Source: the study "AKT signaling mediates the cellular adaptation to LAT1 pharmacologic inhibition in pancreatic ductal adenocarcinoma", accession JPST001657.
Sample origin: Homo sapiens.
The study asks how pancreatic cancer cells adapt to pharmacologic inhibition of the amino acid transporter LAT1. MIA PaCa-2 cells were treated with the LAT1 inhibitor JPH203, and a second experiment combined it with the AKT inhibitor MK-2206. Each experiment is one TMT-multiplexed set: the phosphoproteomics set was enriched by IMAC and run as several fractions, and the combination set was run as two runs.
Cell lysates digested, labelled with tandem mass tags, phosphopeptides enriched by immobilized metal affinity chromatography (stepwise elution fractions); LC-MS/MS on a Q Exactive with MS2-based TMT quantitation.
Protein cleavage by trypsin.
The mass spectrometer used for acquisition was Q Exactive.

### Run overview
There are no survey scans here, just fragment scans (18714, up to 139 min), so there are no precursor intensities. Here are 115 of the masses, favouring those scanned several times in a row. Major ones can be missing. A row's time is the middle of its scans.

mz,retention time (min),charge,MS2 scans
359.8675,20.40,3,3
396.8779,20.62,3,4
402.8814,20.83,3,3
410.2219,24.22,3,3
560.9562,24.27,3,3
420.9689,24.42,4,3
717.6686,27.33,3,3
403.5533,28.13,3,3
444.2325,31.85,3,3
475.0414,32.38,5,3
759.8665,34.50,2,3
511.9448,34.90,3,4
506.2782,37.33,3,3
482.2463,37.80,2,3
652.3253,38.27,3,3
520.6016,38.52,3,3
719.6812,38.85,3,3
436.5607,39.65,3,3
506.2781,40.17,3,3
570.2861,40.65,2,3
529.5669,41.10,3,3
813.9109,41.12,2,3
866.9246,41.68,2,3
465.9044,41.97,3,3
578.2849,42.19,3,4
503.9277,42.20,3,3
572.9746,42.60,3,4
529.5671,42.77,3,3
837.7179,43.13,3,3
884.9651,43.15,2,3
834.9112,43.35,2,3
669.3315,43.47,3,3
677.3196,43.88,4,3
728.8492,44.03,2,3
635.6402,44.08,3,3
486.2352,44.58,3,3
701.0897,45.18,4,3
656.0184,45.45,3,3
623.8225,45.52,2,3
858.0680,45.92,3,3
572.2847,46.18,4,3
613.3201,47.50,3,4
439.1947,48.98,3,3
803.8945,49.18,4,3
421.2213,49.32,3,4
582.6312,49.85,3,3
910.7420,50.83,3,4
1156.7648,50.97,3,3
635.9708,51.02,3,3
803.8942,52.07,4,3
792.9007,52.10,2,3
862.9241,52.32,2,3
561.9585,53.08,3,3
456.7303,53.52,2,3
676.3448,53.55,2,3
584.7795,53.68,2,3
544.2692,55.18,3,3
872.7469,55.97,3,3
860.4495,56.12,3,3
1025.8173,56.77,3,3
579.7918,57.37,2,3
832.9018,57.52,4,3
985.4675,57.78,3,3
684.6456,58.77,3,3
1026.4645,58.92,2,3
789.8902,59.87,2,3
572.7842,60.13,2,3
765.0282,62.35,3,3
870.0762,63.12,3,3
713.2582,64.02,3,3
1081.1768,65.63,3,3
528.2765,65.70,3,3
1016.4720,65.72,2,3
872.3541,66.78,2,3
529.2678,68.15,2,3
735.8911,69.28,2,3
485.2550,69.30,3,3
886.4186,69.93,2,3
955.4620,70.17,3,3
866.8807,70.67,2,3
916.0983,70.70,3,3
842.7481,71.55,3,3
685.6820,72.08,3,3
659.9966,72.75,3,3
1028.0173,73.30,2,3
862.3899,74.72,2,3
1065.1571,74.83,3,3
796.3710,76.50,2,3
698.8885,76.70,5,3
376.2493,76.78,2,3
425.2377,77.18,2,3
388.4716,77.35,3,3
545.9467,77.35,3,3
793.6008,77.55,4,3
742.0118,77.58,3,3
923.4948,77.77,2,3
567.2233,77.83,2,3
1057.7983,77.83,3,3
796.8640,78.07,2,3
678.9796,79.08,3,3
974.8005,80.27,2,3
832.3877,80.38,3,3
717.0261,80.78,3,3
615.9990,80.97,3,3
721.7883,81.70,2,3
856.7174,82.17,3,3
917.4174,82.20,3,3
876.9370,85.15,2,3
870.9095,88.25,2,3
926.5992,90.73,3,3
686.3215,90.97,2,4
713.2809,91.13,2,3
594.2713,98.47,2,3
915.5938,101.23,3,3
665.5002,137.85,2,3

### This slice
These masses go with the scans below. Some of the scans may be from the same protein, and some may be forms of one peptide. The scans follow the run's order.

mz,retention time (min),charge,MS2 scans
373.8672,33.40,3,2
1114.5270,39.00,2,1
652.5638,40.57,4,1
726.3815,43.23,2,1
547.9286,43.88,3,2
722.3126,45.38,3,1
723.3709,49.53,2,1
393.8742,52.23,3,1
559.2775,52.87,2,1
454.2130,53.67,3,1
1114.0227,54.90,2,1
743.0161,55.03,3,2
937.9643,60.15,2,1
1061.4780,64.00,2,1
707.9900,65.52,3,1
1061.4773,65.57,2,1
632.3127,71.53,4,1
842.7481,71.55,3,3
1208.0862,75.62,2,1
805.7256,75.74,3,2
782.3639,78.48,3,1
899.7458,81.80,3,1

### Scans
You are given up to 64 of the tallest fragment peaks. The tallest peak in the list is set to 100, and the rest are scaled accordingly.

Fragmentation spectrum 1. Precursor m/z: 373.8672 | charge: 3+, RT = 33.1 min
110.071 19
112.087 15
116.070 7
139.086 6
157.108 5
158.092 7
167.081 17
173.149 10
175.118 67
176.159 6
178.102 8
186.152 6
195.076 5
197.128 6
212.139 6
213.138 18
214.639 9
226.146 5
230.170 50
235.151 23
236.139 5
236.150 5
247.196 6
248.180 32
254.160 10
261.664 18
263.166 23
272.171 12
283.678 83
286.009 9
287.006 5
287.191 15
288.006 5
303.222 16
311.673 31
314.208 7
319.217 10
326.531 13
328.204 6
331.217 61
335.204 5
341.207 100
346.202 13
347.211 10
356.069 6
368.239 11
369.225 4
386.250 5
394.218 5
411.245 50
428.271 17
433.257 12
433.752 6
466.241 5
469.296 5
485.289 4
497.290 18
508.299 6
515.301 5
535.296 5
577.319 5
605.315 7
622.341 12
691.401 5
Annotated peaks:
112.09	imm(R-NH3)
157.11	y1-H2O
158.09	y1-NH3
175.12	y1
214.64	y3++
230.17	intact tag
263.17	y4++
303.22	a1
331.22	b1
341.21	parent-H3PO4+++
346.20	y6-H3PO4++
411.25	y3-NH3
428.27	b2
497.29	b3-H3PO4
508.30	y4-NH3
691.40	b5-H3PO4
Best hit: (+229.16)-TPS(+79.97)PPRR [0.85]; alternatively (+229.16)-T(+79.97)PSPPRR [0.10]
Too few site-determining ions to place the modification firmly.
Protein: Rootletin (CROCC, Q5TZA2)

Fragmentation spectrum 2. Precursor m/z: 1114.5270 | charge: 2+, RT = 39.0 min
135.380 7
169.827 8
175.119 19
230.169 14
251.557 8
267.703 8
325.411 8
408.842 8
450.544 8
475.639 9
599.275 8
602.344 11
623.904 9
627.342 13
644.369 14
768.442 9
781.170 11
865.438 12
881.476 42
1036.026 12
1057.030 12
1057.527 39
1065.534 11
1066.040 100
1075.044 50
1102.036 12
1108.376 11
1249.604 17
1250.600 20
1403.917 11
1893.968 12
Annotated peaks:
175.12	y1
230.17	intact tag
627.34	b4-NH3
644.37	b4
865.44	y9
881.48	b7-H3PO4
1249.60	y13
1250.60	y13 isotope
Best hit: (+229.16)-GNSRPGT(+79.97)PSAEGGSTSSTLR [0.90]
Protein: General transcription factor IIF subunit 1 (GTF2F1, P35269)

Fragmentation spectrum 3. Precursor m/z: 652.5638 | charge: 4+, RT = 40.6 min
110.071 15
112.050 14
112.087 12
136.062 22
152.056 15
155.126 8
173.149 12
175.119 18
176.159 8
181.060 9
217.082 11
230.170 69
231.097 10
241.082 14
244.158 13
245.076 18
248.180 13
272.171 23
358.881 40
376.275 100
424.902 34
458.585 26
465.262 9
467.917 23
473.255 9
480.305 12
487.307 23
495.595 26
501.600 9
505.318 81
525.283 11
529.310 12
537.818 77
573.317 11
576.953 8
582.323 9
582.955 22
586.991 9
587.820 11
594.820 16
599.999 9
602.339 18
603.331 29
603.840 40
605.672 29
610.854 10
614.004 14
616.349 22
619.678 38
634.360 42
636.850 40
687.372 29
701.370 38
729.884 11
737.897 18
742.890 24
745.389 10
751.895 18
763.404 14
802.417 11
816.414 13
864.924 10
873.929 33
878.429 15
Annotated peaks:
112.09	imm(R-NH3)
217.08	int(SE)
230.17	intact tag
231.10	int(ET)
244.16	y2-H2O++
245.08	int(ED)
358.88	b5+++
376.28	y1
480.31	b4++
487.31	y2-H2O
505.32	y2
529.31	b5-NH3++
537.82	b5++
602.34	b6++
616.35	y3-H2O
634.36	y3
636.85	b7-H3PO4++
701.37	b8-H3PO4++
745.39	y4-H2O
751.90	b9-H3PO4++
763.40	y4
816.41	b10-H3PO4++
873.93	b11-H3PO4++
878.43	y5
Best hit: (+229.16)-K(+229.16)RSEDES(+79.97)ETEDEEEK(+229.16) [0.98]
Protein: DNA replication licensing factor MCM3 (MCM3, P25205)

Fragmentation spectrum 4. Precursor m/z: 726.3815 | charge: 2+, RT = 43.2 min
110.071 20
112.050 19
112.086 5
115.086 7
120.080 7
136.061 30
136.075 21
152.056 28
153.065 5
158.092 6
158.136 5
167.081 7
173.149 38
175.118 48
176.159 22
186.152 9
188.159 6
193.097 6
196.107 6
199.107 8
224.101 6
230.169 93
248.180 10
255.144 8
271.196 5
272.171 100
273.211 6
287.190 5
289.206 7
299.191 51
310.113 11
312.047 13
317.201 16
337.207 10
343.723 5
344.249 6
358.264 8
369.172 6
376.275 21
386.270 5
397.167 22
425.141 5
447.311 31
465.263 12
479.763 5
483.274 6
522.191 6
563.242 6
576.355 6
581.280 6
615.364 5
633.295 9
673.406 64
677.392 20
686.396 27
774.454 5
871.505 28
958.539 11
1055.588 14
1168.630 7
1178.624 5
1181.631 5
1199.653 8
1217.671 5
Annotated peaks:
230.17	intact tag
337.21	y4++
358.26	y1-H2O
369.17	a1
376.28	y1
397.17	b1
447.31	y2
483.27	b3-H3PO4
563.24	b3-H2O
576.36	y3
673.41	y4
677.39	parent-H3PO4++
774.45	y5
871.51	y6
958.54	y7
1055.59	y8
Best hit: (+229.16)-S(+79.97)PSPTPEAK(+229.16) [0.99]
Protein: SWI/SNF complex subunit SMARCC2 (SMARCC2, Q8TAQ2)

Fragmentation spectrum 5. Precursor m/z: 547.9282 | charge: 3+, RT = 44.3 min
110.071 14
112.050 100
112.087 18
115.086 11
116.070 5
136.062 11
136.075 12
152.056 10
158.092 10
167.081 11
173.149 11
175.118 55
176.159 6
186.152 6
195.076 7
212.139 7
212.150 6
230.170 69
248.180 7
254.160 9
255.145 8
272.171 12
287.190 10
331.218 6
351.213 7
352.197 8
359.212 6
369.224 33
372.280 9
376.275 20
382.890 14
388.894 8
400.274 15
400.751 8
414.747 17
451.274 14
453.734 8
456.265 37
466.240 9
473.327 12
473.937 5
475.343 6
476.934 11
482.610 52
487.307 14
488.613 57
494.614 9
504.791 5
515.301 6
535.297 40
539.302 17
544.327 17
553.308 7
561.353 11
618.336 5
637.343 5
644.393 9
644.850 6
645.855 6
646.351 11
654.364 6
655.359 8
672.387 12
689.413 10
Annotated peaks:
112.09	imm(R-NH3)
158.09	y1-NH3
175.12	y1
230.17	intact tag
254.16	y2-H2O
255.15	y2-NH3
272.17	y2
287.19	b1
351.21	y3-H2O
352.20	y3-NH3
369.22	y3
372.28	a2
400.27	b2
414.75	b6++
456.27	b7-H3PO4++
487.31	b3
504.79	b8-H3PO4++
535.30	y5-H3PO4
544.33	b4
644.39	a5
655.36	b5-NH3
672.39	b5
Best hit: (+229.16)-GLSGQRT(+79.97)PS(+79.97)PPR [0.99]
Protein: Rootletin (CROCC, Q5TZA2)

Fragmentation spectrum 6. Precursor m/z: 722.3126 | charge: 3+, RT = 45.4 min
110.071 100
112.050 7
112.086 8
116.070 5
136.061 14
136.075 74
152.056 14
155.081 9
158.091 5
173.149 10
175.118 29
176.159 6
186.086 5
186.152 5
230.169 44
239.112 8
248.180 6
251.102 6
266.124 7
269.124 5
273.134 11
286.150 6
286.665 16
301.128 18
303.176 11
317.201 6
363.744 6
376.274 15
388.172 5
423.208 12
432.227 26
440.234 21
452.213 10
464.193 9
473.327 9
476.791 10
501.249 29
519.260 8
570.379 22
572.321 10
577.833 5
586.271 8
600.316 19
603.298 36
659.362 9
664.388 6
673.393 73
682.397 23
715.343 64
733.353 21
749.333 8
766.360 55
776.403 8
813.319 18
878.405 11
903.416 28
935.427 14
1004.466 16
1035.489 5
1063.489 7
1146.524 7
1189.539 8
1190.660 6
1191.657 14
Annotated peaks:
110.07	imm(H)
112.09	imm(R-NH3)
136.08	imm(Y)
158.09	y1-NH3
175.12	y1
186.09	int(GQ)
230.17	intact tag
239.11	int(TH)
266.12	int(HQ)
273.13	int(HY-CO)
286.15	y2-NH3
301.13	int(HY)
303.18	y2
317.20	b1
423.21	y3-NH3
432.23	b2
440.23	y3
452.21	y6++
464.19	int(HYY)
501.25	b3-H3PO4
586.27	y4-NH3
600.32	b4-H3PO4
603.30	y4
715.34	b5-H3PO4
749.33	y5-NH3
766.36	y5
813.32	b5
878.41	b6-H3PO4
903.42	y6
935.43	b7-H3PO4
1004.47	y7
1063.49	b8-H3PO4
1189.54	y9
Best hit: (+229.16)-SDS(+79.97)VDYGQTHYYHQR [0.99]
Protein: Protein Smaug homolog 1 (SAMD4A, Q9UPU9)

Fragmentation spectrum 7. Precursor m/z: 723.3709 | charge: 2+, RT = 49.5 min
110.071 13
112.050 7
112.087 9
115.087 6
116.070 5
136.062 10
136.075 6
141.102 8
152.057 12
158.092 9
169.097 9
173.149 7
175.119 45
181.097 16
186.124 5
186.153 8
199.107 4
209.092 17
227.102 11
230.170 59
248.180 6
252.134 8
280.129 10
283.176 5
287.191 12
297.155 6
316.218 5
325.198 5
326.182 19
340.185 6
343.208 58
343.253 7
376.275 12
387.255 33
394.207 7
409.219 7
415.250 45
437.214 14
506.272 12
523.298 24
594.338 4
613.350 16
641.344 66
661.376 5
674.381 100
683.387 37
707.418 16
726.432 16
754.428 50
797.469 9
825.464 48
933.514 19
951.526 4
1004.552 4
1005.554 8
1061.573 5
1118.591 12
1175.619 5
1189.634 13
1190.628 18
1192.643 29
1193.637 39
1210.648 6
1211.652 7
Annotated peaks:
112.09	imm(R-NH3)
141.10	int(AP-CO)
158.09	y1-NH3
169.10	int(AP)
175.12	y1
199.11	int(PE-CO)
209.09	int(PE-H2O)
227.10	int(PE)
230.17	intact tag
287.19	b1
316.22	a2
325.20	y3-H2O
326.18	y3-NH3
340.19	int(PEL)
343.21	y3
387.26	a3
415.25	b3
523.30	y5-H3PO4
594.34	y6-H3PO4
613.35	a5
641.34	b5
674.38	parent-H3PO4++
707.42	y7-H3PO4
726.43	a6
754.43	b6
797.47	a7
825.46	b7
933.51	y9-H3PO4
1004.55	y10-H3PO4
1005.55	b9-H3PO4
1061.57	y11-H3PO4
Best hit: (+229.16)-GGAPELAPT(+79.97)PAR [0.99]
Protein: Protein sprouty homolog 4 (SPRY4, Q9C004)

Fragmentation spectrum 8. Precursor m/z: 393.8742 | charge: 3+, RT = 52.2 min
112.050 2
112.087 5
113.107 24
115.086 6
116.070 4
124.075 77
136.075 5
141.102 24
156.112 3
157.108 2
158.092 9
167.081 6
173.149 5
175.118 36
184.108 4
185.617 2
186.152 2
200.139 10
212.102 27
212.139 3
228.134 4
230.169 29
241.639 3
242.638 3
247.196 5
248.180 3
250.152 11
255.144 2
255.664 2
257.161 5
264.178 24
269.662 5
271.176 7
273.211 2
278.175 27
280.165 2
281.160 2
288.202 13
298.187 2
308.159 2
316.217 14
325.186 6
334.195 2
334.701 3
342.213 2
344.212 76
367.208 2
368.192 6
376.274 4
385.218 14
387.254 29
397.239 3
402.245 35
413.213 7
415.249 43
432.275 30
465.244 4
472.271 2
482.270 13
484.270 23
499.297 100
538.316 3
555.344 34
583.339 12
Annotated peaks:
112.09	imm(R-NH3)
157.11	y1-H2O
158.09	y1-NH3
175.12	y1
184.11	int(PN-CO)
200.14	int(NL-CO)
212.10	int(PN)
228.13	int(NL)
230.17	intact tag
241.64	y4-NH3++
250.15	y4++
271.18	y2-NH3
288.20	y2
316.22	a1
325.19	int(PNL)
334.20	y6-H3PO4++
344.21	b1
385.22	y3-NH3
387.25	a2
397.24	b2-H2O
402.25	y3
415.25	b2
482.27	y4-NH3
484.27	b3-H3PO4
499.30	y4
583.34	b4-H3PO4
Best hit: (+229.16)-NAS(+79.97)VPNLR [0.99]
Protein: Mitochondrial fission regulator 1-like (MTFR1L, Q9H019)

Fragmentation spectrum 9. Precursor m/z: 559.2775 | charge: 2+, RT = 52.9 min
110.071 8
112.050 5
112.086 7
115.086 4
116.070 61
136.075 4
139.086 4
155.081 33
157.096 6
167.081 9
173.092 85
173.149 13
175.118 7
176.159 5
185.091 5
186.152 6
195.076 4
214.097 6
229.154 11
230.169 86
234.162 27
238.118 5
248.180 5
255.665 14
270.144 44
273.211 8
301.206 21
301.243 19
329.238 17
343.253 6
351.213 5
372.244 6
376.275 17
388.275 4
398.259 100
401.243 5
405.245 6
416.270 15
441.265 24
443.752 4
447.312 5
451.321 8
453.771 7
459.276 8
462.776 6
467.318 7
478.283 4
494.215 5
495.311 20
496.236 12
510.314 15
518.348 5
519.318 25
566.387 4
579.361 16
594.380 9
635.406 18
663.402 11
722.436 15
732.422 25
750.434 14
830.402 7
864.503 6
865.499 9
Annotated peaks:
116.07	y1
155.08	y2-H2O
173.09	y2
230.17	intact tag
270.14	y3
301.24	a1
329.24	b1
398.26	b2-H3PO4
495.31	b3-H3PO4
496.24	b2
663.40	b5-H3PO4
750.43	b6-H3PO4
830.40	b6-H2O
Best hit: (+229.16)-VS(+79.97)PPASPGP [0.95]; alternatively (+229.16)-VSPPAS(+79.97)PGP [0.05]
Too few site-determining ions to place the modification firmly.
Protein: Cyanocobalamin reductase / alkylcobalamin dealkylase (MMACHC, Q9Y4U1)

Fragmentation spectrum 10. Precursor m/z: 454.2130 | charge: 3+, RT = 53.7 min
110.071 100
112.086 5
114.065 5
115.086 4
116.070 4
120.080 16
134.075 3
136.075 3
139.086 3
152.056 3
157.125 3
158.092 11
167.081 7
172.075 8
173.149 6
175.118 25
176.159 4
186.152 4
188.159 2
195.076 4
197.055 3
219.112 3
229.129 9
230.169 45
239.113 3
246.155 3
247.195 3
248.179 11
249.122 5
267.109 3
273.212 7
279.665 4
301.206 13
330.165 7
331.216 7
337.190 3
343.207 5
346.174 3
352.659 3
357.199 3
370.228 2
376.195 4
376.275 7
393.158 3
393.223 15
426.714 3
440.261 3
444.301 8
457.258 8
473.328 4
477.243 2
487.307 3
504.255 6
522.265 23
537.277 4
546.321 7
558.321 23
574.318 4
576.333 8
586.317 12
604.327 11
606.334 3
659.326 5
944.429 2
Annotated peaks:
110.07	imm(H)
112.09	imm(R-NH3)
120.08	imm(F)
158.09	y1-NH3
175.12	y1
219.11	int(FA)
229.13	y2-NH3
230.17	intact tag
239.11	int(HE-CO)
246.16	y2
267.11	int(HE)
273.21	a1
301.21	b1
330.17	y5++
370.23	b2-H3PO4
376.20	y3-NH3
393.22	y3
457.26	b3-H3PO4
504.26	y4-H2O
522.27	y4
604.33	b4-H3PO4
659.33	y5
Best hit: (+229.16)-AS(+79.97)SFHEFAR [0.55]; alternatively (+229.16)-ASS(+79.97)FHEFAR [0.45]
Too few site-determining ions to place the modification firmly.
Protein: TBC1 domain family member 22B (TBC1D22B, Q9NU19)

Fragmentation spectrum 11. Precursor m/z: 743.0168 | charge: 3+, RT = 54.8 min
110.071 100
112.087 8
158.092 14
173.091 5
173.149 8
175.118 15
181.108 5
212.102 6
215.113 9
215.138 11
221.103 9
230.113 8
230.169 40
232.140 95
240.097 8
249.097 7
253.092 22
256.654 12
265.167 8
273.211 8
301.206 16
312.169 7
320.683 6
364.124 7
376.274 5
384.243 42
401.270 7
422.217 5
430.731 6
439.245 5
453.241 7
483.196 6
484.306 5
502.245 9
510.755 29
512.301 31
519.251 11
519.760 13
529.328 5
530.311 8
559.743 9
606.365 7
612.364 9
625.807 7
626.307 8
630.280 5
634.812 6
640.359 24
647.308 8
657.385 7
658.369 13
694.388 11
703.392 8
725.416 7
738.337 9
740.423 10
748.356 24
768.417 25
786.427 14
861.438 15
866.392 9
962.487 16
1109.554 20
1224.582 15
Annotated peaks:
110.07	imm(H)
112.09	imm(R-NH3)
158.09	y1-NH3
173.09	int(TA)
175.12	y1
212.10	int(TQ-H2O)
215.11	y2-NH3
215.14	int(TL)
230.11	int(TQ)
230.17	intact tag
232.14	y2
253.09	int(HD)
273.21	a1
301.21	b1
384.24	b2-H3PO4
422.22	y8-H2O++
453.24	b6-H3PO4++
510.76	b7-H3PO4++
512.30	b3-H3PO4
519.25	y5
559.74	b7++
630.28	y6-NH3
634.81	b9-H3PO4++
640.36	b4-H3PO4
647.31	y6
738.34	b4
748.36	y7
768.42	b5-H3PO4
861.44	y8
866.39	b5
962.49	y9
1109.55	y10
1224.58	y11
Best hit: (+229.16)-AT(+79.97)QQQHDFTLTQTADGR [0.99]
Protein: DNA-dependent protein kinase catalytic subunit (PRKDC, P78527)

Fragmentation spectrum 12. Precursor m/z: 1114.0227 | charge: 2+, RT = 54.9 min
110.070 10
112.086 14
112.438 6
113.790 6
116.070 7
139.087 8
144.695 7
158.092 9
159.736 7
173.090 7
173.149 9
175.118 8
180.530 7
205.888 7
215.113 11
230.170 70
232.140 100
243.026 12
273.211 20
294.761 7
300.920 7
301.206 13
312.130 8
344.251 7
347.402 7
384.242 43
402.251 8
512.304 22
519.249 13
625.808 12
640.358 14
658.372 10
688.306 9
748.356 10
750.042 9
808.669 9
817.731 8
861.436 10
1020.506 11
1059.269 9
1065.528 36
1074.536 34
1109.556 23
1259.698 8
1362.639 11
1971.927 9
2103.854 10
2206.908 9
Same neutral mass as scan 11, in a different charge state and at about the same time. Recurring here: that scan's b1, y1, y2, y5, y7, y8 and y10.
Annotated peaks:
110.07	imm(H)
112.09	imm(R-NH3)
158.09	y1-NH3
173.09	int(TA)
175.12	y1
215.11	y2-NH3
230.17	intact tag
232.14	y2
273.21	a1
301.21	b1
384.24	b2-H3PO4
512.30	b3-H3PO4
519.25	y5
640.36	b4-H3PO4
748.36	y7
861.44	y8
1020.51	b7-H3PO4
1109.56	y10
Best hit: (+229.16)-AT(+79.97)QQQHDFTLTQTADGR [0.99]
Protein: DNA-dependent protein kinase catalytic subunit (PRKDC, P78527)

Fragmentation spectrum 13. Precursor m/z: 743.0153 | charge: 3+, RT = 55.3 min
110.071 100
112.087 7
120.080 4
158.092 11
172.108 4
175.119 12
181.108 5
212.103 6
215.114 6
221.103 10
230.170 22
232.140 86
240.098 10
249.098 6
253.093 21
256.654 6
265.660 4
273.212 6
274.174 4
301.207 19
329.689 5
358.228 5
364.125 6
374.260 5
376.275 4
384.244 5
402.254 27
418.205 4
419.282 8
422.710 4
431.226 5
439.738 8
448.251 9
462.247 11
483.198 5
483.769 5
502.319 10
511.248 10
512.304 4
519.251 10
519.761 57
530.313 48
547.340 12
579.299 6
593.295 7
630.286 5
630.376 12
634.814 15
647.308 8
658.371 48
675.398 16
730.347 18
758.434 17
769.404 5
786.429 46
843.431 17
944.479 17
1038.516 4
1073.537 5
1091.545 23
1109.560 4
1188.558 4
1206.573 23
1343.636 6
Same precursor as scan 11. A modification may sit on another residue here, which would move the fragments between the two sites. Shared peaks include that scan's b1, y1, y2, y5 and y6.
Annotated peaks:
110.07	imm(H)
112.09	imm(R-NH3)
120.08	imm(F)
158.09	y1-NH3
175.12	y1
215.11	y2-NH3
230.17	intact tag
232.14	y2
253.09	int(HD)
273.21	a1
301.21	b1
374.26	a2
384.24	b2-H2O
402.25	b2
418.21	y4
462.25	b6++
502.32	a3
511.25	b7-NH3++
512.30	b3-H2O
519.25	y5
519.76	b7++
530.31	b3
593.30	b8++
630.29	y6-NH3
630.38	a4
634.81	b9-H2O++
647.31	y6
658.37	b4
730.35	y7-H3PO4
758.43	a5
769.40	b5-NH3
786.43	b5
843.43	y8-H3PO4
944.48	y9-H3PO4
1038.52	b7
1091.55	y10-H3PO4
1206.57	y11-H3PO4
1343.64	y12-H3PO4
Best hit: (+229.16)-ATQQQHDFTLT(+79.97)QTADGR [0.95]
Protein: DNA-dependent protein kinase catalytic subunit (PRKDC, P78527)

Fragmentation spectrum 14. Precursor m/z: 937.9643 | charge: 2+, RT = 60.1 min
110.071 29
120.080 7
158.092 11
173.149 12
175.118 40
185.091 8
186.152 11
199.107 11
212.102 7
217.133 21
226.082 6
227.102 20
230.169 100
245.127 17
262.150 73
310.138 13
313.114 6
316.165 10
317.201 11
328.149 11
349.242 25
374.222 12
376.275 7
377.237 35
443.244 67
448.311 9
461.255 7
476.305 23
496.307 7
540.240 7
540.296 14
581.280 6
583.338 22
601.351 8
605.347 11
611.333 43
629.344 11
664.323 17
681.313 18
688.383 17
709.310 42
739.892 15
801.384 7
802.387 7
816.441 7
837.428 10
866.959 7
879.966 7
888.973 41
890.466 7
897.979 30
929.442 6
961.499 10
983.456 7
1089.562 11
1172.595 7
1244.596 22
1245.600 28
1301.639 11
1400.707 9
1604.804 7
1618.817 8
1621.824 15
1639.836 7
Annotated peaks:
120.08	imm(F)
158.09	y1-NH3
175.12	y1
230.17	intact tag
349.24	a1
377.24	b1
448.31	a2
476.31	b2
605.35	b3
688.38	b4-H3PO4
816.44	b5-H3PO4
888.97	parent-H3PO4++
890.47	y8
929.44	parent-NH3++
961.50	y9
1089.56	y10
1172.60	y11-H3PO4
1301.64	y12-H3PO4
1400.71	y13-H3PO4
Best hit: (+229.16)-FVET(+79.97)QASQGTLQTR [0.99]
Protein: DNA-dependent protein kinase catalytic subunit (PRKDC, P78527)

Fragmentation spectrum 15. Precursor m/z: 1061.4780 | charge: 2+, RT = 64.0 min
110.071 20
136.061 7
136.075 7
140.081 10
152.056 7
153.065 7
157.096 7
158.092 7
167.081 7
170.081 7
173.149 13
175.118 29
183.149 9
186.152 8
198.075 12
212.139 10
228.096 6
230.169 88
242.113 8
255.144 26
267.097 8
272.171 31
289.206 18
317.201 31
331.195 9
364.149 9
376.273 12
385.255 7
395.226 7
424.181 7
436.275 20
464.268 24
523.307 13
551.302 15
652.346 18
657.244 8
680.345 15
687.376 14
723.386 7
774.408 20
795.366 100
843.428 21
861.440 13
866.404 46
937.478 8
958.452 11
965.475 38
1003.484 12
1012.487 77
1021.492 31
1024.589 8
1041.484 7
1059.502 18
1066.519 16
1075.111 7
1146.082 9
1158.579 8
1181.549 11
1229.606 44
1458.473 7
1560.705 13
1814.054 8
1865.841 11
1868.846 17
Annotated peaks:
158.09	y1-NH3
175.12	y1
230.17	intact tag
255.14	y2-NH3
272.17	y2
289.21	a1
317.20	b1
364.15	int(FSE)
385.26	y3
436.28	a2
464.27	b2
523.31	a3
551.30	b3
652.35	a4
680.35	b4
687.38	y7
774.41	y8
795.37	b5
843.43	y9-H3PO4
866.40	b6
937.48	a7
958.45	y10-H3PO4
965.48	b7
1012.49	parent-H3PO4++
1059.50	y11-H3PO4
1066.52	b8
1158.58	y12-H3PO4
1181.55	b9
1229.61	y13-H3PO4
1560.71	y16-H3PO4
Best hit: (+229.16)-SFSEDAVTDS(+79.97)SGSGTLPR [0.95]
Protein: Inverted formin-2 (INF2, Q27J81)

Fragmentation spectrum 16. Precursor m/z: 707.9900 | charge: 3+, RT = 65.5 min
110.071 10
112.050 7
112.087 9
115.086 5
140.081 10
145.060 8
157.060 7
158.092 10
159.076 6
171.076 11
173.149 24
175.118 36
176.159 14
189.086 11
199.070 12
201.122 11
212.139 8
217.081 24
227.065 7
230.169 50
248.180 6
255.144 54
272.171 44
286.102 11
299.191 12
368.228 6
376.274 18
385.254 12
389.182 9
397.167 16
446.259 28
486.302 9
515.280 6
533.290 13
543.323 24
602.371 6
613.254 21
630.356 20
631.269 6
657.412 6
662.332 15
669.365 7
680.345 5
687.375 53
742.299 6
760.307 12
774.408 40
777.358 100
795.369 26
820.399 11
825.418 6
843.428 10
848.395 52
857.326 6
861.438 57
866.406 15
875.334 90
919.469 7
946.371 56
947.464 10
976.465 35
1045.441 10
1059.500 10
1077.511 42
The same neutral mass as scan 15, in a different charge state, but 2 min later. A modification may sit on another residue here, which would move the fragments between the two sites. Shared peaks include scan 15's y1, y2, y3, y7 and y8.
Annotated peaks:
112.09	imm(R-NH3)
145.06	int(SG)
158.09	y1-NH3
159.08	int(GT)
175.12	y1
189.09	int(SE-CO)
199.07	int(SE-H2O)
201.12	int(VT)
217.08	int(SE)
230.17	intact tag
255.14	y2-NH3
272.17	y2
368.23	y3-NH3
385.25	y3
397.17	b1
446.26	b2-H3PO4
486.30	y4
533.29	b3-H3PO4
543.32	y5
613.25	b3-H2O
630.36	y6
631.27	b3
662.33	b4-H3PO4
669.37	y7-H2O
687.38	y7
742.30	b4-H2O
760.31	b4
774.41	y8
777.36	b5-H3PO4
843.43	y9-H2O
848.40	b6-H3PO4
857.33	b5-H2O
861.44	y9
875.33	b5
946.37	b6
947.46	b7-H3PO4
976.47	y10
1045.44	b7
1059.50	y11-H2O
1077.51	y11
Best hit: (+229.16)-S(+79.97)FSEDAVTDSSGSGTLPR [0.99]
Protein: Inverted formin-2 (INF2, Q27J81)

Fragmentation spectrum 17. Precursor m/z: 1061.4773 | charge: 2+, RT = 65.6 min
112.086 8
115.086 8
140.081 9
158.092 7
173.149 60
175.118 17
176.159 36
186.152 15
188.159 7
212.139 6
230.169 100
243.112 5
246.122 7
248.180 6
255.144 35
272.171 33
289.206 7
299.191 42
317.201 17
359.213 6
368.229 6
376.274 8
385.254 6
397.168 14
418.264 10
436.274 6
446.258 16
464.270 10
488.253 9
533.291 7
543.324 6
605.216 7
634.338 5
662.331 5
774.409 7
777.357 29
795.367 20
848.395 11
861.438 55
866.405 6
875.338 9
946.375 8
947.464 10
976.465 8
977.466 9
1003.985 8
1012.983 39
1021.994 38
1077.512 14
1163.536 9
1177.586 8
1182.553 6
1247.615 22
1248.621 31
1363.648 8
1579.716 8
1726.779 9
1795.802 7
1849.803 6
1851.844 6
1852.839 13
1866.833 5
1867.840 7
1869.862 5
The same precursor as scan 15, but 2 min later. A modification may sit on another residue here, which would move the fragments between the two sites. Shared peaks include that scan's b1, b2, y1, y2, y3 and y8.
Annotated peaks:
112.09	imm(R-NH3)
158.09	y1-NH3
175.12	y1
230.17	intact tag
255.14	y2-NH3
272.17	y2
289.21	a1
317.20	b1
368.23	y3-NH3
385.25	y3
436.27	a2
446.26	b2-H2O
464.27	b2
533.29	b3-H3PO4
543.32	y5
662.33	b4-H3PO4
774.41	y8
777.36	b5-H3PO4
848.40	b6-H3PO4
861.44	y9
875.34	b5
946.38	b6
947.46	b7-H3PO4
976.47	y10
977.47	y10 isotope
1077.51	y11
1163.54	b9-H3PO4
1247.62	y13
1248.62	y13 isotope
Best hit: (+229.16)-SFS(+79.97)EDAVTDSSGSGTLPR [0.50]; alternatively (+229.16)-S(+79.97)FSEDAVTDSSGSGTLPR [0.50]
Too few site-determining ions to place the modification firmly.
Protein: Inverted formin-2 (INF2, Q27J81)

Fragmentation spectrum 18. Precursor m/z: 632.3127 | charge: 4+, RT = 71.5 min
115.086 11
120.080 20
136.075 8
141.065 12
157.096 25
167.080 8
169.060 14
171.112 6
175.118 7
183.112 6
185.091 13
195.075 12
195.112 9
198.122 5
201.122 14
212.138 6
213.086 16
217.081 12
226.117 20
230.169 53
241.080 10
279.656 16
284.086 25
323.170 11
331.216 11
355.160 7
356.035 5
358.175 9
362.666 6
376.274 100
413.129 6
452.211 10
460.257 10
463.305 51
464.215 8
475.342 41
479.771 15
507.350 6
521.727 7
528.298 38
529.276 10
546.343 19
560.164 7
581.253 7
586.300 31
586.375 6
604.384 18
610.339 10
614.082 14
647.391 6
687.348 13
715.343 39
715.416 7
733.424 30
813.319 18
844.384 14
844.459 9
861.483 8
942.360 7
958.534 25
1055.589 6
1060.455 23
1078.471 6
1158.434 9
Annotated peaks:
157.10	int(SP-CO)
167.08	int(SP-H2O)
183.11	int(IS-H2O)
185.09	int(SP)
195.11	int(PP)
198.12	int(PQ-CO)
201.12	int(IS)
217.08	int(TD)
226.12	int(PQ)
230.17	intact tag
323.17	int(PPQ)
331.22	b1
355.16	int(PQE)
376.27	y1
452.21	int(PPQE)
460.26	b2
475.34	y2
479.77	y6++
528.30	y7++
529.28	b3-H3PO4
581.25	int(PPQEE)
586.30	b4-H3PO4
586.38	y3-H2O
604.38	y3
715.34	b5-H3PO4
715.42	y4-H2O
733.42	y4
813.32	b5
844.38	b6-H3PO4
844.46	y5-NH3
861.48	y5
942.36	b6
958.53	y6
1055.59	y7
1060.46	b8-H3PO4
1158.43	b8
Best hit: (+229.16)-TES(+79.97)GEETDLISPPQEEVK(+229.16) [0.99]
Protein: Trans-Golgi network integral membrane protein 2 (TGOLN2, O43493)

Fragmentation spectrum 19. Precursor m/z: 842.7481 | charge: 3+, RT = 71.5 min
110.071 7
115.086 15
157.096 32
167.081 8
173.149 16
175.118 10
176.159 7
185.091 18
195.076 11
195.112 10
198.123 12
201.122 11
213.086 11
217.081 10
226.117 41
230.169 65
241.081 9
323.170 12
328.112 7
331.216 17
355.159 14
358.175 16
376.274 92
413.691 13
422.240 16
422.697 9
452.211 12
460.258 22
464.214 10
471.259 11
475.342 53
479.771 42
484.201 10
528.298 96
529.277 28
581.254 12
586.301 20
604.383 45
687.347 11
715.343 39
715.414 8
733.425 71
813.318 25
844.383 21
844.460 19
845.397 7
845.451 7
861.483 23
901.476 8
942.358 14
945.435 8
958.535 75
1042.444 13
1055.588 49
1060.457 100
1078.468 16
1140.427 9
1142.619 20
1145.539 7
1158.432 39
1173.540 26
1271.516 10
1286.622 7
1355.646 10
Same neutral mass as scan 18, in a different charge state and at about the same time. Recurring here: scan 18's y2, y3, y4, y5, y6, y6++, y7 and y7++.
Annotated peaks:
157.10	int(SP-CO)
167.08	int(SP-H2O)
185.09	int(SP)
195.11	int(PP)
198.12	int(PQ-CO)
201.12	int(IS)
217.08	int(TD)
226.12	int(PQ)
230.17	intact tag
323.17	int(PPQ)
331.22	b1
355.16	int(PQE)
376.27	y1
422.24	y5-H2O++
452.21	int(PPQE)
460.26	b2
471.26	y6-NH3++
475.34	y2
479.77	y6++
484.20	int(PQEE)
528.30	y7++
529.28	b3-H3PO4
581.25	int(PPQEE)
586.30	b4-H3PO4
604.38	y3
715.34	b5-H3PO4
715.41	y4-H2O
733.43	y4
813.32	b5
844.38	b6-H3PO4
844.46	y5-NH3
861.48	y5
942.36	b6
945.44	b7-H3PO4
958.54	y6
1055.59	y7
1060.46	b8-H3PO4
1140.43	b8-H2O
1142.62	y8
1158.43	b8
1173.54	b9-H3PO4
1271.52	b9
1286.62	b10-H3PO4
Best hit: (+229.16)-TES(+79.97)GEETDLISPPQEEVK(+229.16) [0.99]
Protein: Trans-Golgi network integral membrane protein 2 (TGOLN2, O43493)

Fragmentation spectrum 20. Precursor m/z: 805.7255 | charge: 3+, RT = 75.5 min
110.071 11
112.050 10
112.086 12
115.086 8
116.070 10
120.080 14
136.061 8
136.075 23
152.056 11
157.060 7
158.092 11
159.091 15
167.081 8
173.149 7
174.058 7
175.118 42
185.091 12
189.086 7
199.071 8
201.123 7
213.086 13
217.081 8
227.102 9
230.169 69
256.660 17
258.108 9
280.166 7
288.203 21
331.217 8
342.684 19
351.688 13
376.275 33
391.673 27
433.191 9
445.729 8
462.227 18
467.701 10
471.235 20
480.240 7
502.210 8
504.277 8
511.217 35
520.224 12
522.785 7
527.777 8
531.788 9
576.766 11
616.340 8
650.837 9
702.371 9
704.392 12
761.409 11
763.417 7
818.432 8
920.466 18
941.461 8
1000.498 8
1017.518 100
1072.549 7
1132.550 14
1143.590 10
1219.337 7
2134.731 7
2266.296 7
Annotated peaks:
112.09	imm(R-NH3)
158.09	y1-NH3
175.12	y1
230.17	intact tag
256.66	b3-H3PO4++
288.20	y2
342.68	b5-H3PO4++
391.67	b5++
433.19	b6-H2O++
480.24	b8-H3PO4++
504.28	y4
520.22	b8-H2O++
576.77	b9-H2O++
650.84	b11-H3PO4++
704.39	y6
920.47	y8
1000.50	y9-NH3
1017.52	y9
1072.55	b9-H3PO4
1132.55	y10
Best hit: (+229.16)-RGS(+79.97)GDTSSLIDPDTSLSELR [0.55]; alternatively (+229.16)-RGSGDTSS(+79.97)LIDPDTSLSELR [0.35]
Too few site-determining ions to place the modification firmly.
Protein: Leucine-rich repeat flightless-interacting protein 2 (LRRFIP2, Q9Y608)

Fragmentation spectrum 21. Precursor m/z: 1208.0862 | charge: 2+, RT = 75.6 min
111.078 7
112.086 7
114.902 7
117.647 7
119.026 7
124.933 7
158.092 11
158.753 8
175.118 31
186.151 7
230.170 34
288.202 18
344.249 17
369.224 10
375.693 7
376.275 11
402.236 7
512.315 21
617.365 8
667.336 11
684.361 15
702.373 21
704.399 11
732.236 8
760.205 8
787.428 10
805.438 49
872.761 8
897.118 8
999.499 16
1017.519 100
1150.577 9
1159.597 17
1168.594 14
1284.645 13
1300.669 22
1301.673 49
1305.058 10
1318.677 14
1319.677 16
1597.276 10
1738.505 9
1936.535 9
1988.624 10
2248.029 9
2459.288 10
Annotated peaks:
112.09	imm(R-NH3)
158.09	y1-NH3
175.12	y1
230.17	intact tag
288.20	y2
512.32	b3-H2O
617.37	y5
684.36	b5-H2O
702.37	b5
704.40	y6
787.43	y7-H2O
805.44	y7
999.50	y9-H2O
1017.52	y9
1300.67	b11-H3PO4
Best hit: (+229.16)-RGSGDTS(+79.97)SLIDPDTSLSELR [0.35]; alternatively (+229.16)-RGSGDT(+79.97)SSLIDPDTSLSELR [0.25]; alternatively (+229.16)-RGSGDTSS(+79.97)LIDPDTSLSELR [0.20]; alternatively (+229.16)-RGS(+79.97)GDTSSLIDPDTSLSELR [0.10]
Too few site-determining ions to place the modification firmly.
Protein: Leucine-rich repeat flightless-interacting protein 2 (LRRFIP2, Q9Y608)

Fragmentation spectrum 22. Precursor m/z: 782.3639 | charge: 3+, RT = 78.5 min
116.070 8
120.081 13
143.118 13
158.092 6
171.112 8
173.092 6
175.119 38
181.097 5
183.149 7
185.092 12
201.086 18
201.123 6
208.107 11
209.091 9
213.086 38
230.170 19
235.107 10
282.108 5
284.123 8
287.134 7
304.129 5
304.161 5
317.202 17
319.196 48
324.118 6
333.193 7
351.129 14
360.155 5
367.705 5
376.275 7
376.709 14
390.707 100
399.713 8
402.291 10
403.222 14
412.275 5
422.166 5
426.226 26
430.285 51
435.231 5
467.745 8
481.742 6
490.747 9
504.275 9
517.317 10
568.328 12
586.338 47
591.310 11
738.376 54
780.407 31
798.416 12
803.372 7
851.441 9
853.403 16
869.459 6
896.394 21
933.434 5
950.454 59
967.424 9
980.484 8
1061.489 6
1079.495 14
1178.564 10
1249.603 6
Annotated peaks:
120.08	imm(F)
143.12	int(AV-CO)
158.09	y1-NH3
171.11	int(AV)
173.09	int(AE-CO)
175.12	y1
185.09	int(PD-CO)
201.09	int(AE)
201.12	int(LS)
213.09	int(PD)
230.17	intact tag
235.11	int(FS)
284.12	int(PDA)
287.13	y2-NH3
304.16	y2
317.20	b1
360.16	int(PDF)
402.29	a2
412.28	b2-H2O
430.29	b2
504.28	y4
517.32	b3
586.34	b4-H3PO4
591.31	y5
738.38	y6
798.42	b6-H3PO4
853.40	y7
869.46	b7-H3PO4
896.39	b6
933.43	y8-NH3
950.45	y8
967.42	b7
1061.49	y9-H2O
1079.50	y9
1178.56	y10
1249.60	y11
Best hit: (+229.16)-SLSS(+79.97)PDAEAVEPDFSSIER [0.98]
Protein: Inverted formin-2 (INF2, Q27J81)

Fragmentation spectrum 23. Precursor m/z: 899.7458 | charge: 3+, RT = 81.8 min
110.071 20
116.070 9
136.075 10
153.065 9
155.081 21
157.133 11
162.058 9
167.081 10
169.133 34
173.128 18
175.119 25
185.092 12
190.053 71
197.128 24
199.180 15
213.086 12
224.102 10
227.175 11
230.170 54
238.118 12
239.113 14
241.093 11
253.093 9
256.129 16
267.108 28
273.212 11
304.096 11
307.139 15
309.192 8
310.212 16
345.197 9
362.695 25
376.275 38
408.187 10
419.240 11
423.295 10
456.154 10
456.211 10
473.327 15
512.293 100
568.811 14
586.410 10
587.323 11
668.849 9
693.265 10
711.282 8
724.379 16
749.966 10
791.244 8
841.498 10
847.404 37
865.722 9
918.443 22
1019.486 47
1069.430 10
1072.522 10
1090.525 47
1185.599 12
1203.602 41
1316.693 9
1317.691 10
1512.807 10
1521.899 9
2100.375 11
Annotated peaks:
110.07	imm(H)
136.08	imm(Y)
155.08	int(PG)
162.06	a1
169.13	int(PV-CO)
175.12	y1
185.09	int(DP-CO)
190.05	b1
197.13	int(PV)
199.18	int(IL-CO)
213.09	int(DP)
227.18	int(IL)
238.12	int(PGT-H2O)
239.11	int(HT)
253.09	int(DH)
256.13	int(PGT)
304.10	b2
310.21	int(PVI)
423.30	int(PVIL)
512.29	y4
847.40	y7
918.44	y8
1019.49	y9
1072.52	y10-H2O
1090.53	y10
1185.60	y11-H2O
1203.60	y11
1316.69	y12
1317.69	y12 isotope
1512.81	y14
Best hit: (+42.01)-M(+15.99)NTS(+79.97)PGTVGSDPVILATAGYDHTVR [0.70]; alternatively (+42.01)-M(+15.99)NT(+79.97)SPGTVGSDPVILATAGYDHTVR [0.10]
Too few site-determining ions to place the modification firmly.
Protein: Target of rapamycin complex subunit LST8 (MLST8, Q9BVC4), if the peptide is right

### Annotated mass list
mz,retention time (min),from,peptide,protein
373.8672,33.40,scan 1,(+229.16)-TPS(+79.97)PPRR (site uncertain),CROCC
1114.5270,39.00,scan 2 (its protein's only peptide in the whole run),(+229.16)-GNSRPGT(+79.97)PSAEGGSTSSTLR,GTF2F1 (rests on one peptide)
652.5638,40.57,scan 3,(+229.16)-K(+229.16)RSEDES(+79.97)ETEDEEEK(+229.16),MCM3
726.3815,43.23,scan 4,(+229.16)-S(+79.97)PSPTPEAK(+229.16),SMARCC2
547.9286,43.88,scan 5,(+229.16)-GLSGQRT(+79.97)PS(+79.97)PPR,CROCC
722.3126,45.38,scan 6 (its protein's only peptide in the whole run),(+229.16)-SDS(+79.97)VDYGQTHYYHQR,SAMD4A (rests on one peptide)
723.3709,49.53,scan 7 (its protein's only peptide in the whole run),(+229.16)-GGAPELAPT(+79.97)PAR,SPRY4 (rests on one peptide)
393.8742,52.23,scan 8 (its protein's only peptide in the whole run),(+229.16)-NAS(+79.97)VPNLR,MTFR1L (rests on one peptide)
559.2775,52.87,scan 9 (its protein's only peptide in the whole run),(+229.16)-VS(+79.97)PPASPGP (site uncertain),MMACHC (rests on one peptide)
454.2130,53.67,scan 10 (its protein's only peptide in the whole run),(+229.16)-AS(+79.97)SFHEFAR (site uncertain),TBC1D22B (rests on one peptide)
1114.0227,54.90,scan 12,(+229.16)-AT(+79.97)QQQHDFTLTQTADGR,PRKDC
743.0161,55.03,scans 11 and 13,(+229.16)-AT(+79.97)QQQHDFTLTQTADGR,PRKDC
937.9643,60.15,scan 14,(+229.16)-FVET(+79.97)QASQGTLQTR,PRKDC
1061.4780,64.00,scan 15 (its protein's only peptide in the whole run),(+229.16)-SFSEDAVTDS(+79.97)SGSGTLPR,INF2 (rests on one peptide)
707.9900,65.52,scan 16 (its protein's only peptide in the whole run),(+229.16)-S(+79.97)FSEDAVTDSSGSGTLPR,INF2 (rests on one peptide)
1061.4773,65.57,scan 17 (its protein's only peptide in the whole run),(+229.16)-SFS(+79.97)EDAVTDSSGSGTLPR (site uncertain),INF2 (rests on one peptide)
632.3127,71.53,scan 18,(+229.16)-TES(+79.97)GEETDLISPPQEEVK(+229.16),TGOLN2
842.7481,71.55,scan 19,(+229.16)-TES(+79.97)GEETDLISPPQEEVK(+229.16),TGOLN2
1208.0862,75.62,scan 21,(+229.16)-RGSGDTS(+79.97)SLIDPDTSLSELR (site uncertain),LRRFIP2
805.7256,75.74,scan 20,(+229.16)-RGS(+79.97)GDTSSLIDPDTSLSELR (site uncertain),LRRFIP2
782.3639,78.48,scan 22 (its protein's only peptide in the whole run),(+229.16)-SLSS(+79.97)PDAEAVEPDFSSIER,INF2 (rests on one peptide)
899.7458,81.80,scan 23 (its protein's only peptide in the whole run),(+42.01)-M(+15.99)NTS(+79.97)PGTVGSDPVILATAGYDHTVR (uncertain),"MLST8, if the peptide is right (rests on one peptide)"

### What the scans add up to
- Scans 1 and 5: 2 peptides of Rootletin (CROCC, Q5TZA2). These scans cover residues 486-498 of its 2017 residues.
- Scans 11, 12, 13 and 14: 2 peptides of DNA-dependent protein kinase catalytic subunit (PRKDC, P78527). These scans cover residues 2606-2619 and 2637-2653 of its 4128 residues.
- Scans 15, 16, 17 and 22: 2 peptides of Inverted formin-2 (INF2, Q27J81). These scans cover residues 586-604 and 1192-1209 of its 1249 residues.